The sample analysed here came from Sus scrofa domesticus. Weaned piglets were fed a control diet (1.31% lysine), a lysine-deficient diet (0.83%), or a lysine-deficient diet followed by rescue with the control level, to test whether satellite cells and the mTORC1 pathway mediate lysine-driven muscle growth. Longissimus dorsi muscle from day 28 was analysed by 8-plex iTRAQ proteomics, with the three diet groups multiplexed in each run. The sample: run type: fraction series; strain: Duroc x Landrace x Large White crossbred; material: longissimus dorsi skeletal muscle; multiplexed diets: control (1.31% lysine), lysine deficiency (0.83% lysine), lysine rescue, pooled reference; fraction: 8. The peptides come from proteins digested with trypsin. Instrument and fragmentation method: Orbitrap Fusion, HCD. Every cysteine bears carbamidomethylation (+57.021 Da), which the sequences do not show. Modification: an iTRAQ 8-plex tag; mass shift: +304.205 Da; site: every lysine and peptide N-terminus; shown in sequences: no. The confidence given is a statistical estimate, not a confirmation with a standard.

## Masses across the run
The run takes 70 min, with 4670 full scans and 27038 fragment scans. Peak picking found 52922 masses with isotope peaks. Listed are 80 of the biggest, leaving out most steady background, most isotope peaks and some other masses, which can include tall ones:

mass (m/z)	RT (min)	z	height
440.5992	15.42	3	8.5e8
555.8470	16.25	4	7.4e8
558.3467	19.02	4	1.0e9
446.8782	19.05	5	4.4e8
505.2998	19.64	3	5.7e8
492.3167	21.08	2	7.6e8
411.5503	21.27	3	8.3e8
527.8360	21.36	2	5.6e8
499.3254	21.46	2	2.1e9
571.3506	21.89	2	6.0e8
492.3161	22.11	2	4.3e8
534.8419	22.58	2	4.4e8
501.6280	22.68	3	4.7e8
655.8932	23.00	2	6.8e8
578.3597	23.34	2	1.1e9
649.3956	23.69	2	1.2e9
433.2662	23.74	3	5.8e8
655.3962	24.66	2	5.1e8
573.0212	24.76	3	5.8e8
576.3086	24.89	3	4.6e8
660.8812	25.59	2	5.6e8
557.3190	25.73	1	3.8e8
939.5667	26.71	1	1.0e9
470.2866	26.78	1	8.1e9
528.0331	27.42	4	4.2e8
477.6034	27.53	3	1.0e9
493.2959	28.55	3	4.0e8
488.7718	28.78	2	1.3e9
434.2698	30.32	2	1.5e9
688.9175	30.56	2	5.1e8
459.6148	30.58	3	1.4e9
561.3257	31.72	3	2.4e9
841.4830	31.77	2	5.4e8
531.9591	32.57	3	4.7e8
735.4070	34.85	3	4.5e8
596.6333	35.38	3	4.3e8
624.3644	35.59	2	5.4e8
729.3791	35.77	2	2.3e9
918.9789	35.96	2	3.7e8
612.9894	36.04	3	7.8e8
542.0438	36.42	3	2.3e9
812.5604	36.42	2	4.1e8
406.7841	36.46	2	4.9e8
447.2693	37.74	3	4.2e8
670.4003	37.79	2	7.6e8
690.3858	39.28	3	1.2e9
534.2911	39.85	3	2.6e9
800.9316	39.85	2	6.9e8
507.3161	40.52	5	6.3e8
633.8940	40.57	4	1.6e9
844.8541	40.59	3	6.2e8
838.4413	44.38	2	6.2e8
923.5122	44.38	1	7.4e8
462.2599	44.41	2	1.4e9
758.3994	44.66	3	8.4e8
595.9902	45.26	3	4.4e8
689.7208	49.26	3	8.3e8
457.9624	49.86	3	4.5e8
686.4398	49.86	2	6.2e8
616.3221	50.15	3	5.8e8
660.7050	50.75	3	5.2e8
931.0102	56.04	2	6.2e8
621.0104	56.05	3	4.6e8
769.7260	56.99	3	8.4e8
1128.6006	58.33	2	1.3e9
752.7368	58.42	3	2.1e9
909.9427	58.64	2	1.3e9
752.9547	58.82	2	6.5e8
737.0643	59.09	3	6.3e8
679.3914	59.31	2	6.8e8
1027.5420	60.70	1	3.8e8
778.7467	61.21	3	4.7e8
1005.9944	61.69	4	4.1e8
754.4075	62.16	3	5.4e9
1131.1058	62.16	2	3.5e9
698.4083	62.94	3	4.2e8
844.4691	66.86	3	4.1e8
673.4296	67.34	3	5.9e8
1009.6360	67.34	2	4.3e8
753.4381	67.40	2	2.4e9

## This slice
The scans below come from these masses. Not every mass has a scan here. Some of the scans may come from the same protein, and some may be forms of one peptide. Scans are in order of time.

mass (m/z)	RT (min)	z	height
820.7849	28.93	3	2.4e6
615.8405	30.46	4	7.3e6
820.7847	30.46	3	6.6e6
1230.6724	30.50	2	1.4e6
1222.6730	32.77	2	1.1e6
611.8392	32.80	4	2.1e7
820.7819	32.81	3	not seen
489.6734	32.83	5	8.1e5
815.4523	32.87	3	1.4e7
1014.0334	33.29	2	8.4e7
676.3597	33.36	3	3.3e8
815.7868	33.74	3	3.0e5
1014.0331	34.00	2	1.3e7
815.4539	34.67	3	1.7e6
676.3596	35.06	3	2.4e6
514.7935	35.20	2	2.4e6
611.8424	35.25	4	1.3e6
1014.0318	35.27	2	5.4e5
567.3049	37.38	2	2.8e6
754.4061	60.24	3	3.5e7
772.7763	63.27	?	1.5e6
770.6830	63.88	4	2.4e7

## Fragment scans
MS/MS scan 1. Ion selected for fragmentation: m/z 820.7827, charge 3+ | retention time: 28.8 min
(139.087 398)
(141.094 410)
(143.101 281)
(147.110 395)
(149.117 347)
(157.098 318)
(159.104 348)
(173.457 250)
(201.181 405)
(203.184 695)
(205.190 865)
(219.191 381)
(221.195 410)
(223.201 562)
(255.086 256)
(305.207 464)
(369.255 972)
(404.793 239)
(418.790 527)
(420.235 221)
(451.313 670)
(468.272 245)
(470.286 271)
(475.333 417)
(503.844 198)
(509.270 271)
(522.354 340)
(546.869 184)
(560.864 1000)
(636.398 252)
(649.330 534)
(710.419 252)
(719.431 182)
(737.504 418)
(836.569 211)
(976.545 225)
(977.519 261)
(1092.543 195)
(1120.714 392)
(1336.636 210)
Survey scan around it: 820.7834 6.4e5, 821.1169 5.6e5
Sequence: KVLGNPSN(deam)EEM(ox)NAK - 95%
Protein: Myosin light chain 1/3, skeletal muscle isoform (A0A8D0QDI6)
Peak labels: 560.86 is b5++; 369.26 is b1++; 451.31 is y1+; 418.79 is b2++; 305.21 is tag ion; 737.50 is b1+; 475.33 is b3++; 1120.71 is b5+; 522.35 is y2+; 710.42 is b8++; 636.40 is y3+; 836.57 is b2+; 503.84 is b4++; 1092.54 is y7-CH4SO+; 719.43 is y4-CH4SO+

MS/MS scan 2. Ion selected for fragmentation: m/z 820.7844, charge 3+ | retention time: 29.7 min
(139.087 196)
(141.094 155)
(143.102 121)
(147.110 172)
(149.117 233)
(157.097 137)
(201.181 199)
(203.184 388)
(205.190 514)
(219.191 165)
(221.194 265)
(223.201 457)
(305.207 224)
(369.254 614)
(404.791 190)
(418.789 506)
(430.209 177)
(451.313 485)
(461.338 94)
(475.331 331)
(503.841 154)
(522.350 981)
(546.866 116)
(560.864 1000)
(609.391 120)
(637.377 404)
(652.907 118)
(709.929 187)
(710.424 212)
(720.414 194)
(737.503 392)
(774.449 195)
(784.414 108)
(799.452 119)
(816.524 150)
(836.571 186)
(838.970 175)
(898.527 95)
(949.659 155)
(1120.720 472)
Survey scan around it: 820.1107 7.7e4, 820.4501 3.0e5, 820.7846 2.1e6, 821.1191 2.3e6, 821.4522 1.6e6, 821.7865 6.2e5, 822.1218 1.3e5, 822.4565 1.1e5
The same precursor as scan 1. A modification may sit on another residue here, which would move the fragments between the two sites. The peaks in common include scan 1's b2+, b2++, b3++, b4++, b5+, b5++, y1+ and y2+.
Sequence: KVLGNPSNEEM(ox)N(deam)AK - 99%
Protein: Myosin light chain 1/3, skeletal muscle isoform (A0A8D0QDI6)
Peak labels: 560.86 is b5++; 522.35 is y2+; 369.25 is b1++; 418.79 is b2++; 451.31 is y1+; 1120.72 is b5+; 637.38 is y3+; 737.50 is b1+; 475.33 is b3++; 710.42 is b8++ isotope; 774.45 is b9++; 720.41 is y4-CH4SO+; 709.93 is b8++; 836.57 is b2+; 838.97 is b10++; 949.66 is b3+; 503.84 is b4++; 609.39 is b6++; 799.45 is prec-CH4SO+++; 652.91 is b7++; 784.41 is y4+

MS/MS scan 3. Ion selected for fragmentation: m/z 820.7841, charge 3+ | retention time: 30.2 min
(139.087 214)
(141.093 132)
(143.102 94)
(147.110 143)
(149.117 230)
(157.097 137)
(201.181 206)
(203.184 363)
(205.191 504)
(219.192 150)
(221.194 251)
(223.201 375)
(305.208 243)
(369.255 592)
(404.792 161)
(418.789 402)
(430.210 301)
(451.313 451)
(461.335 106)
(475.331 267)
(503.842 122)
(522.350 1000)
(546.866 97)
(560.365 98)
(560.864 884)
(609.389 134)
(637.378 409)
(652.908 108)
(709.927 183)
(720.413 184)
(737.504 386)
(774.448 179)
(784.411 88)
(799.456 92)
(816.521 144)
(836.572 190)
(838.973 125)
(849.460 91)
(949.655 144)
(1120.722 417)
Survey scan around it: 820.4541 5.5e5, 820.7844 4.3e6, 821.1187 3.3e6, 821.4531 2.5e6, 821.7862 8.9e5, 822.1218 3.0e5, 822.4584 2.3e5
The same precursor as scan 2 and at about the same time. Recurring here: scan 2's b7++, b8++, b9++, b10++, y1+, y2+, y3+ and y4+.
Sequence: KVLGNPSNEEM(ox)N(deam)AK - 99%
Protein: Myosin light chain 1/3, skeletal muscle isoform (A0A8D0QDI6)
Peak labels: 522.35 is y2+; 560.86 is b5++; 369.26 is b1++; 451.31 is y1+; 1120.72 is b5+; 637.38 is y3+; 418.79 is b2++; 737.50 is b1+; 475.33 is b3++; 305.21 is tag ion; 836.57 is b2+; 720.41 is y4-CH4SO+; 709.93 is b8++; 774.45 is b9++; 949.66 is b3+; 609.39 is b6++; 838.97 is b10++; 503.84 is b4++; 652.91 is b7++; 849.46 is y5-CH4SO+; 784.41 is y4+

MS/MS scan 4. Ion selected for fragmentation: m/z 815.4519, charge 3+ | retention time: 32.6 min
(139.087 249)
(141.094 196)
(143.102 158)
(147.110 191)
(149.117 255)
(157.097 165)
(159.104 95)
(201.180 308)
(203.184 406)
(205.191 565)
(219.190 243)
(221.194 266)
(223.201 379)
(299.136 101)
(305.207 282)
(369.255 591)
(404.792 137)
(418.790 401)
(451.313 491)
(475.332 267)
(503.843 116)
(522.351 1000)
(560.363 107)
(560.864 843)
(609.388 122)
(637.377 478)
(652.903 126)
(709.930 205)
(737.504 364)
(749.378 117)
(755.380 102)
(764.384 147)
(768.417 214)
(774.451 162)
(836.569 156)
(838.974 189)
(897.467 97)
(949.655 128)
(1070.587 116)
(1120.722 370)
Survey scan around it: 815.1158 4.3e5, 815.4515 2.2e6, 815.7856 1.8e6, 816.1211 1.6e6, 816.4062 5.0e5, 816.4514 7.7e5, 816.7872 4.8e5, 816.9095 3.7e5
Compared with scan 1, this peptide measures about 15.99 Da lighter. Recurring here: that scan's b2+, b2++, b3++, b4++, b5+, b5++, y1+ and y2+.
Sequence: KVLGNPSNEEMN(deam)AK - 99%
Protein: Myosin light chain 1/3, skeletal muscle isoform (A0A8D0QDI6)
Peak labels: 522.35 is y2+; 560.86 is b5++; 369.26 is b1++; 451.31 is y1+; 637.38 is y3+; 418.79 is b2++; 1120.72 is b5+; 737.50 is b1+; 305.21 is tag ion; 475.33 is b3++; 768.42 is y4+; 709.93 is b8++; 838.97 is b10++; 774.45 is b9++; 836.57 is b2+; 949.66 is b3+; 652.90 is b7++; 609.39 is b6++; 503.84 is b4++; 897.47 is y5+

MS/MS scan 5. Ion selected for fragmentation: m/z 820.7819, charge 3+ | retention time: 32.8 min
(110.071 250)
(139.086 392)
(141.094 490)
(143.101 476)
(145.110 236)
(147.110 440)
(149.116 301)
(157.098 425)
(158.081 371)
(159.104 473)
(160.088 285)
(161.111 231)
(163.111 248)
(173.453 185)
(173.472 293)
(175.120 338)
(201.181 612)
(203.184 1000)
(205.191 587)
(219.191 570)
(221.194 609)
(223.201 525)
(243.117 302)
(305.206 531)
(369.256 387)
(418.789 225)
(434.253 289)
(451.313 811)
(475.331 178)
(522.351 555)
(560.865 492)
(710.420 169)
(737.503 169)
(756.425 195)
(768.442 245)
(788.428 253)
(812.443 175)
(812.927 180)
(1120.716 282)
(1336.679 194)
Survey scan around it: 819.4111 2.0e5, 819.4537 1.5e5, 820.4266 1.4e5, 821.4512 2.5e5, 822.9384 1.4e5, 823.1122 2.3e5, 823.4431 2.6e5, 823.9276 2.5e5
The same precursor as scan 1, but 4 min later. Shared peaks include that scan's b1++, b2++, b3++, b5+, b5++, b8++, y1+ and y2+.
Sequence: KVLGNPSN(deam)EEM(ox)NAK - 75%; or KVLGNPSNEEM(ox)N(deam)AK - 15%
Localization is not certain.
Protein: Myosin light chain 1/3, skeletal muscle isoform (A0A8D0QDI6)
Peak labels for the leading candidate: 451.31 is y1+; 522.35 is y2+; 560.87 is b5++; 369.26 is b1++; 1120.72 is b5+; 418.79 is b2++; 475.33 is b3++; 710.42 is b8++; 737.50 is b1+

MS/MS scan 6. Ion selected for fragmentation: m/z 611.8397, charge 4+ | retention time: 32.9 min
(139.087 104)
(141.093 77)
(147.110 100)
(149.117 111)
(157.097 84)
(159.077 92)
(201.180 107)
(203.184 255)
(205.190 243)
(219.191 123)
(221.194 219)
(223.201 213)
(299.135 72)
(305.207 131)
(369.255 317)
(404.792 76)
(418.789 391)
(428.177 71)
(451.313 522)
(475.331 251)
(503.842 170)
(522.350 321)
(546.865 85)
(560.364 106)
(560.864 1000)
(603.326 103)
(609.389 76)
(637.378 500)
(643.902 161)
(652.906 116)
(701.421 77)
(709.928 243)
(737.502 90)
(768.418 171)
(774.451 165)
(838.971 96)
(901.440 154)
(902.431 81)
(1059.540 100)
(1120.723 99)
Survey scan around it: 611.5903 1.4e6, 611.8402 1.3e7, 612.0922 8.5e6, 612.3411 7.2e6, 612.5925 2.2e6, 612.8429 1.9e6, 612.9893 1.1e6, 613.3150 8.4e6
Same neutral mass as scan 4, at another charge and at about the same time. Recurring here: that scan's b7++, b8++, b9++, b10++, y1+, y2+, y3+ and y4+.
Sequence: KVLGNPSNEEMN(deam)AK - 99%
Protein: Myosin light chain 1/3, skeletal muscle isoform (A0A8D0QDI6)
Peak labels: 560.86 is b5++; 451.31 is y1+; 637.38 is y3+; 418.79 is b2++; 522.35 is y2+; 369.26 is b1++; 475.33 is b3++; 709.93 is b8++; 768.42 is y4+; 503.84 is b4++; 774.45 is b9++; 643.90 is b7-H2O++; 305.21 is tag ion; 652.91 is b7++; 1120.72 is b5+; 838.97 is b10++; 737.50 is b1+; 701.42 is b8-NH3++; 609.39 is b6++; 299.14 is internal NPS

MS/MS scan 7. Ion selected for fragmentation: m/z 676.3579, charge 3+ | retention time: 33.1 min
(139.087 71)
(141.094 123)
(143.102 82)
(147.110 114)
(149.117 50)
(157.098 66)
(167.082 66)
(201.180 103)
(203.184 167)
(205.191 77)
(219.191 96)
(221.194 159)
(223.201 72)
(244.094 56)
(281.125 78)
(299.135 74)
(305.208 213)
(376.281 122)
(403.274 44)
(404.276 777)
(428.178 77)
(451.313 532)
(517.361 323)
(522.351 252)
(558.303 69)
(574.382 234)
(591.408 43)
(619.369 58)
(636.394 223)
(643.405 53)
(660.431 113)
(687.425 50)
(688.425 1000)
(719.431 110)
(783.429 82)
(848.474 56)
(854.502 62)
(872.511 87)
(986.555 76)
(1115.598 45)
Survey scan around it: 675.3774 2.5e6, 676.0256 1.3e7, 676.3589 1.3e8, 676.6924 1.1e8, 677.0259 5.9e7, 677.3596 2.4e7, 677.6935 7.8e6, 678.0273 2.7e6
Against scan 1, this peptide measures about 433.27 Da lighter. Shared peaks include scan 1's y1+, y2+ and y3+.
Sequence: VLGNPSNEEM(ox)NAK - 99%
Protein: Myosin light chain 1/3, skeletal muscle isoform (A0A8D0QDI6)
Peak labels: 688.43 is b4+; 404.28 is b1+; 451.31 is y1+; 517.36 is b2+; 522.35 is y2+; 574.38 is b3+; 636.39 is y3+; 376.28 is a1+; 660.43 is a4+; 719.43 is y4-CH4SO+; 872.51 is b6+; 783.43 is y4+; 281.13 is internal NPS-H2O; 428.18 is internal PSNE; 986.56 is b7+; 299.14 is internal NPS; 854.50 is b6-H2O+; 619.37 is y3-NH3+; 244.09 is internal NE; 848.47 is y5-CH4SO+; 1115.60 is b8+

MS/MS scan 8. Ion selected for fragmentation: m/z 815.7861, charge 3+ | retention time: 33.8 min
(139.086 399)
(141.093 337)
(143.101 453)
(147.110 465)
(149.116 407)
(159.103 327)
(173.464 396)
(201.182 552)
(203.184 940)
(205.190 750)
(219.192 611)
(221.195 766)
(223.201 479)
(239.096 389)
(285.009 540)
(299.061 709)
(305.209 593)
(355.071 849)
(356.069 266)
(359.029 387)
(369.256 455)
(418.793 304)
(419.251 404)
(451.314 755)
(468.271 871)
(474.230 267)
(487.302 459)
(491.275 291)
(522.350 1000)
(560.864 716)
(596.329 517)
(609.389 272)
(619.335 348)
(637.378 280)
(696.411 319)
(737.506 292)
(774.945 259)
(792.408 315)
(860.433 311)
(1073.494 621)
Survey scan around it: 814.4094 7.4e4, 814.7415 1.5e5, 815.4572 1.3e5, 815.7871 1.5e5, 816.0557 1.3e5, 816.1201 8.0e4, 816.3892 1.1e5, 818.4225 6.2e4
Sequence: KVLGNPSNEEMN(deam)AK selected as M+1 - 60%; or KVLGNPSN(deam)EEMNAK selected as M+1 - 5%
Protein: Myosin light chain 1/3, skeletal muscle isoform (A0A8D0QDI6), if the peptide is right
Peak labels for the leading candidate: 522.35 is y2+; 451.31 is y1+; 560.86 is b5++; 305.21 is tag ion; 369.26 is b1++; 418.79 is b2++; 737.51 is b1+; 637.38 is y3+; 609.39 is b6++

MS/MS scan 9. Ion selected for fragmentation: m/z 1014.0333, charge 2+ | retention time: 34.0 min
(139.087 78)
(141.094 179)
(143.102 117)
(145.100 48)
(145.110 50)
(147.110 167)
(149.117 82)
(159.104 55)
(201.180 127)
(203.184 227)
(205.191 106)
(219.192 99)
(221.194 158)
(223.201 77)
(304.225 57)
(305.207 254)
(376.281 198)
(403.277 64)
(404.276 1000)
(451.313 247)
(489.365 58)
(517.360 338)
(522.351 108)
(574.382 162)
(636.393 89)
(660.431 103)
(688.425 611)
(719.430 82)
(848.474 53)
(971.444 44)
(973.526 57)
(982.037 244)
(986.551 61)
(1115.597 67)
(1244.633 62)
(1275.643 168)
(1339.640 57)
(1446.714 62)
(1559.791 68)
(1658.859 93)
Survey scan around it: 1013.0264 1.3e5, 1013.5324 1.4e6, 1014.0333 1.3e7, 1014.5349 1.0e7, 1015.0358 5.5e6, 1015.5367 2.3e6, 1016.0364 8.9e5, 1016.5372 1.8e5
Same neutral mass as scan 7, in a different charge state. Recurring here: that scan's b2+, b3+, b4+, b7+, b8+, y1+, y2+ and y3+.
Sequence: VLGNPSNEEM(ox)NAK - 99%
Protein: Myosin light chain 1/3, skeletal muscle isoform (A0A8D0QDI6)
Peak labels: 404.28 is b1+; 688.43 is b4+; 517.36 is b2+; 451.31 is y1+; 982.04 is prec-CH4SO++; 376.28 is a1+; 1275.64 is y9-CH4SO+; 574.38 is b3+; 522.35 is y2+; 660.43 is a4+; 636.39 is y3+; 719.43 is y4-CH4SO+; 1559.79 is y12-CH4SO+; 1115.60 is b8+; 1244.63 is b9+; 986.55 is b7+; 489.37 is a2+; 1339.64 is y9+; 848.47 is y5-CH4SO+

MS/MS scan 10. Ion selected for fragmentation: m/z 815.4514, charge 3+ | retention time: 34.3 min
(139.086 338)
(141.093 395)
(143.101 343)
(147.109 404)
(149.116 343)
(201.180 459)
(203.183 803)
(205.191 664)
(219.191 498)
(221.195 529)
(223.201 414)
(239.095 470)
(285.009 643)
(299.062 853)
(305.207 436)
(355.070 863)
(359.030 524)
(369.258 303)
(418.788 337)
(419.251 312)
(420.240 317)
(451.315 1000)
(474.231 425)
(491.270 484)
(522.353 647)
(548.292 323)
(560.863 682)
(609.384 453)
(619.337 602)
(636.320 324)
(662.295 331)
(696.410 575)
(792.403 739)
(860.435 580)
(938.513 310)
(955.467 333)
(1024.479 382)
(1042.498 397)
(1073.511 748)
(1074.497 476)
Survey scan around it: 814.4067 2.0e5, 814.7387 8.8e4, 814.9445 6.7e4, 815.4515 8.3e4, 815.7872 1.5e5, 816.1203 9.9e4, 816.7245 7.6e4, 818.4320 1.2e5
Sequence: KVLGNPSNEEMN(deam)AK - 50%; or KVLGNPSN(deam)EEMNAK - 15%
Localization is not certain.
Protein: Myosin light chain 1/3, skeletal muscle isoform (A0A8D0QDI6), if the peptide is right
Peak labels for the leading candidate: 451.32 is y1+; 560.86 is b5++; 522.35 is y2+; 609.38 is b6++; 305.21 is tag ion; 418.79 is b2++; 369.26 is b1++

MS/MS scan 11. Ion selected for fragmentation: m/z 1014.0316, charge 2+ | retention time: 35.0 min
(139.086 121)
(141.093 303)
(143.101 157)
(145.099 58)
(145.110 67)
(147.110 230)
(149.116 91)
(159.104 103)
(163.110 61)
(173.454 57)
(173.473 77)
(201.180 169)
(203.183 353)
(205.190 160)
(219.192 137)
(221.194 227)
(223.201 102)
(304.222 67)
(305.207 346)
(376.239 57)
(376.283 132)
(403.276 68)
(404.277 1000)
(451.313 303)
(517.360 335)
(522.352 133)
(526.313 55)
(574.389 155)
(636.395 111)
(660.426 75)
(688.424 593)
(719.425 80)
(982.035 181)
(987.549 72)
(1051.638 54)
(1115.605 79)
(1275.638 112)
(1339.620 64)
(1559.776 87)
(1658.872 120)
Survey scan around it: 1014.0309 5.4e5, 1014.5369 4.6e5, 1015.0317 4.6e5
Same neutral mass as scan 7, at another charge, but 2 min later. Recurring here: scan 7's b1+, b2+, b3+, b4+, b8+, y1+, y2+ and y3+.
Sequence: VLGNPSNEEM(ox)NAK - 99%
Protein: Myosin light chain 1/3, skeletal muscle isoform (A0A8D0QDI6)
Peak labels: 404.28 is b1+; 688.42 is b4+; 305.21 is tag ion; 517.36 is b2+; 451.31 is y1+; 982.04 is prec-CH4SO++; 574.39 is b3+; 522.35 is y2+; 376.28 is a1+; 1275.64 is y9-CH4SO+; 636.40 is y3+; 1559.78 is y12-CH4SO+; 719.43 is y4-CH4SO+; 1115.61 is b8+; 660.43 is a4+; 1339.62 is y9+

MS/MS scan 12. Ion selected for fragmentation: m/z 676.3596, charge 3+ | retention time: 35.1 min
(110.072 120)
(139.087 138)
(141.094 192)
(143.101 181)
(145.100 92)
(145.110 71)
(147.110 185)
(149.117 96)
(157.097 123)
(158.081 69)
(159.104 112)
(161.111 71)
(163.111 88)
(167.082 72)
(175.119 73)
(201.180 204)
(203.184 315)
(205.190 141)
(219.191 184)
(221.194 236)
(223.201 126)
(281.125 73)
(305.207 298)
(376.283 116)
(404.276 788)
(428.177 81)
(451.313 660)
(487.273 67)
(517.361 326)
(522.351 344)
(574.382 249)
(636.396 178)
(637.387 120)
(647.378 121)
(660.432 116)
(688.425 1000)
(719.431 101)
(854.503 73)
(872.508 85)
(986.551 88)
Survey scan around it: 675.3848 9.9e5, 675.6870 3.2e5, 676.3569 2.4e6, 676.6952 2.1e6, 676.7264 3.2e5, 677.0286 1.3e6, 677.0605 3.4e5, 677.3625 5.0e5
The same neutral mass as scan 9, in a different charge state. The peaks in common include scan 9's b1+, b2+, b3+, b4+, b7+, y1+, y2+ and y3+.
Sequence: VLGNPSNEEM(ox)NAK - 99%
Protein: Myosin light chain 1/3, skeletal muscle isoform (A0A8D0QDI6)
Peak labels: 688.43 is b4+; 404.28 is b1+; 451.31 is y1+; 522.35 is y2+; 517.36 is b2+; 305.21 is tag ion; 574.38 is b3+; 636.40 is y3+; 660.43 is a4+; 376.28 is a1+; 719.43 is y4-CH4SO+; 986.55 is b7+; 872.51 is b6+; 428.18 is internal PSNE; 854.50 is b6-H2O+

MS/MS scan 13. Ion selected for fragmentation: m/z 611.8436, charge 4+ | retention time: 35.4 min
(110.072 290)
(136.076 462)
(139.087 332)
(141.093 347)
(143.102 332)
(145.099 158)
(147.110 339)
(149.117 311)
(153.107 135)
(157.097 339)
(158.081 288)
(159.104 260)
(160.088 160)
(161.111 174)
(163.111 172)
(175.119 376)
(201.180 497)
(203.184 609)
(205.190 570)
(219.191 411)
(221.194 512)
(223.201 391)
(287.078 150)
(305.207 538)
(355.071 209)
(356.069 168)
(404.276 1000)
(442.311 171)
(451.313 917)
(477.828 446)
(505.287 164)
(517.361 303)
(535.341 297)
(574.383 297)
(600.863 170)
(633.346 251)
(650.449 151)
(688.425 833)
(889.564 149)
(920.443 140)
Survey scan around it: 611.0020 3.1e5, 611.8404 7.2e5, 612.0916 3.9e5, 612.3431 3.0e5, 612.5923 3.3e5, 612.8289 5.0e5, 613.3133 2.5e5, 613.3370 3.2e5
Compared with scan 12, the neutral mass is about 417.29 Da heavier. The peaks in common include that scan's b1+, b2+, b3+, b4+ and y1+.
Sequence: VLGNPSNEEMN(deam)AKK - 98%
Protein: Myosin light chain 1/3, skeletal muscle isoform (A0A8D0QDI6)
Peak labels: 404.28 is b1+; 451.31 is y1+; 688.43 is b4+; 477.83 is y3++; 517.36 is b2+; 574.38 is b3+; 535.34 is y4++; 442.31 is y2++; 600.86 is y5++

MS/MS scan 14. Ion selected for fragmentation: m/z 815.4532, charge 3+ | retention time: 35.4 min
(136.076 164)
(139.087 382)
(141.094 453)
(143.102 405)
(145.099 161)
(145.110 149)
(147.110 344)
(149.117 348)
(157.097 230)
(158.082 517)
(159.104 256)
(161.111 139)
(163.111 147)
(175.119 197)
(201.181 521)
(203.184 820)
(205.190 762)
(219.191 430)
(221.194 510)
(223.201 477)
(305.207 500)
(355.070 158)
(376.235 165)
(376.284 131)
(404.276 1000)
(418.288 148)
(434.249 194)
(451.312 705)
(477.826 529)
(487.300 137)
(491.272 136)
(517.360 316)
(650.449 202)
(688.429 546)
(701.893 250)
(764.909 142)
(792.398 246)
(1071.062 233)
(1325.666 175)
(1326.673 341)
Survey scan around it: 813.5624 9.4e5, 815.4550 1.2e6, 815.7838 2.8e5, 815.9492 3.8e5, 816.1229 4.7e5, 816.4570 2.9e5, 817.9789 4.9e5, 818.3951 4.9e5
The same neutral mass as scan 13, at another charge and at about the same time. The peaks in common include that scan's b1+, b2+, y1+ and y3++.
Sequence: VLGNPSNEEMN(deam)AKK - 60%; or VLGNPSN(deam)EEMNAKK - 15%
Localization is not certain.
Protein: Myosin light chain 1/3, skeletal muscle isoform (A0A8D0QDI6), if the peptide is right
Peak labels for the leading candidate: 404.28 is b1+; 451.31 is y1+; 477.83 is y3++; 305.21 is tag ion; 517.36 is b2+; 376.28 is a1+

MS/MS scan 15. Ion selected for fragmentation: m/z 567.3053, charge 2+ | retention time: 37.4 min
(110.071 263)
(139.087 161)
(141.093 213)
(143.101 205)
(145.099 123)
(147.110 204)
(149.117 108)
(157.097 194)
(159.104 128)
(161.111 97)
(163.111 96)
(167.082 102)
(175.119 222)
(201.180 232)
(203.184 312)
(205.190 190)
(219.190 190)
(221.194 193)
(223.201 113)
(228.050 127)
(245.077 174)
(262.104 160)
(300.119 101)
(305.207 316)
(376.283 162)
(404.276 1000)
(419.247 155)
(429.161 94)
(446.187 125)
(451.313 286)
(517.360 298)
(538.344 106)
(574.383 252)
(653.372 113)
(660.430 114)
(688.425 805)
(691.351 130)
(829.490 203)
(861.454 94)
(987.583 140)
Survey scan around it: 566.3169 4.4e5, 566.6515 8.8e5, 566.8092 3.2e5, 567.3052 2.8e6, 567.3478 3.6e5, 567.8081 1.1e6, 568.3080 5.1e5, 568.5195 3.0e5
Relative to scan 11, this peptide measures about 893.45 Da lighter. The peaks in common include scan 11's b1+, b2+, b3+ and b4+.
Sequence: VLGNPSNE - 95%
Protein: Myosin light chain 1/3, skeletal muscle isoform (A0A8D0QDI6)
Peak labels: 404.28 is b1+; 688.43 is b4+; 517.36 is b2+; 574.38 is b3+; 245.08 is y2-NH3+; 376.28 is a1+; 262.10 is y2+; 446.19 is y4+; 660.43 is a4+; 429.16 is y4-NH3+

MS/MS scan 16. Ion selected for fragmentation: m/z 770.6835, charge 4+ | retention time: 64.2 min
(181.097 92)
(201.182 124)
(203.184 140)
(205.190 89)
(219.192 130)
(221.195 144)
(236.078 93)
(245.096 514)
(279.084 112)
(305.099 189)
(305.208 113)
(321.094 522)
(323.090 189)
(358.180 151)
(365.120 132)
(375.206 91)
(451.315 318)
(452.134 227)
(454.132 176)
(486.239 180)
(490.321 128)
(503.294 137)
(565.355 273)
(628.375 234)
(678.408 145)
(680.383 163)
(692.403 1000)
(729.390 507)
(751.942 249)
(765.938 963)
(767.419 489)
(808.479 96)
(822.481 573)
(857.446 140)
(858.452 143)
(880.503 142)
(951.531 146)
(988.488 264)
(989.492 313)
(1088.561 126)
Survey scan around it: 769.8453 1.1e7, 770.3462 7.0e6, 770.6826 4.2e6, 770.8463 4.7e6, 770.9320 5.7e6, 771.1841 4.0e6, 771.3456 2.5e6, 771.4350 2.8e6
Sequence: KIEFEQFLPM(ox)LQAISN(deam)NK - 75%; or KIEFEQFLP(ox)MLQAISN(deam)NK - 20%
Localization is not certain.
Protein: Myosin light chain 1/3, skeletal muscle isoform (A0A8D0QDI6)
Peak labels for the leading candidate: 692.40 is b6++; 765.94 is b7++; 822.48 is b8++; 245.10 is internal PM(ox); 767.42 is y4+; 451.32 is y1+; 565.36 is y2+; 628.38 is b5++; 486.24 is internal PM(ox)LQ; 680.38 is y3+; 358.18 is internal LPM(ox); 951.53 is y6+; 880.50 is y5+; 490.32 is b3++; 305.21 is tag ion; 375.21 is y4-H2O++

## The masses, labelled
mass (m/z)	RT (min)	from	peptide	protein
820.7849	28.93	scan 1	KVLGNPSN(deam)EEM(ox)NAK	Myosin light chain 1/3, skeletal muscle isoform (A0A8D0QDI6)
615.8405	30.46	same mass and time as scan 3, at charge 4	KVLGNPSNEEM(ox)N(deam)AK	Myosin light chain 1/3, skeletal muscle isoform (A0A8D0QDI6)
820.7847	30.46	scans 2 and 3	KVLGNPSNEEM(ox)N(deam)AK	Myosin light chain 1/3, skeletal muscle isoform (A0A8D0QDI6)
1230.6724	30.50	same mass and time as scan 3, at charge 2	KVLGNPSNEEM(ox)N(deam)AK	Myosin light chain 1/3, skeletal muscle isoform (A0A8D0QDI6)
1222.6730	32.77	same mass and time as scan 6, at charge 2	KVLGNPSNEEMN(deam)AK	Myosin light chain 1/3, skeletal muscle isoform (A0A8D0QDI6)
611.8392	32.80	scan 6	KVLGNPSNEEMN(deam)AK	Myosin light chain 1/3, skeletal muscle isoform (A0A8D0QDI6)
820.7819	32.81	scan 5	KVLGNPSN(deam)EEM(ox)NAK (site uncertain)	Myosin light chain 1/3, skeletal muscle isoform (A0A8D0QDI6)
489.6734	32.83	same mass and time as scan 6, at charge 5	KVLGNPSNEEMN(deam)AK	Myosin light chain 1/3, skeletal muscle isoform (A0A8D0QDI6)
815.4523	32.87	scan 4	KVLGNPSNEEMN(deam)AK	Myosin light chain 1/3, skeletal muscle isoform (A0A8D0QDI6)
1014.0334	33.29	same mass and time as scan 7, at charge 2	VLGNPSNEEM(ox)NAK	Myosin light chain 1/3, skeletal muscle isoform (A0A8D0QDI6)
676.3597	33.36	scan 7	VLGNPSNEEM(ox)NAK	Myosin light chain 1/3, skeletal muscle isoform (A0A8D0QDI6)
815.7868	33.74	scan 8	KVLGNPSNEEMN(deam)AK selected as M+1 (uncertain)	Myosin light chain 1/3, skeletal muscle isoform (A0A8D0QDI6), if the peptide is right
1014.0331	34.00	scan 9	VLGNPSNEEM(ox)NAK	Myosin light chain 1/3, skeletal muscle isoform (A0A8D0QDI6)
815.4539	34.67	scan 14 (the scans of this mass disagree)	VLGNPSNEEMN(deam)AKK (uncertain)	Myosin light chain 1/3, skeletal muscle isoform (A0A8D0QDI6), if the peptide is right
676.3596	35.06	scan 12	VLGNPSNEEM(ox)NAK	Myosin light chain 1/3, skeletal muscle isoform (A0A8D0QDI6)
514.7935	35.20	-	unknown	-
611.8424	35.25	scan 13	VLGNPSNEEMN(deam)AKK	Myosin light chain 1/3, skeletal muscle isoform (A0A8D0QDI6)
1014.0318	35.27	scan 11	VLGNPSNEEM(ox)NAK	Myosin light chain 1/3, skeletal muscle isoform (A0A8D0QDI6)
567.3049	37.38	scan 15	VLGNPSNE	Myosin light chain 1/3, skeletal muscle isoform (A0A8D0QDI6)
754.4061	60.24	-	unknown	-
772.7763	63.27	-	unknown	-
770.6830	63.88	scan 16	KIEFEQFLPM(ox)LQAISN(deam)NK (site uncertain)	Myosin light chain 1/3, skeletal muscle isoform (A0A8D0QDI6)

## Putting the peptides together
- Scans 1, 2, 3, 4, 5, 6, 7, 9, 11, 12, 13, 15 and 16: 5 peptides of Myosin light chain 1/3, skeletal muscle isoform (A0A8D0QDI6). These scans cover residues 96-127 of its 197 residues. Scans 8, 10 and 14 may belong here too.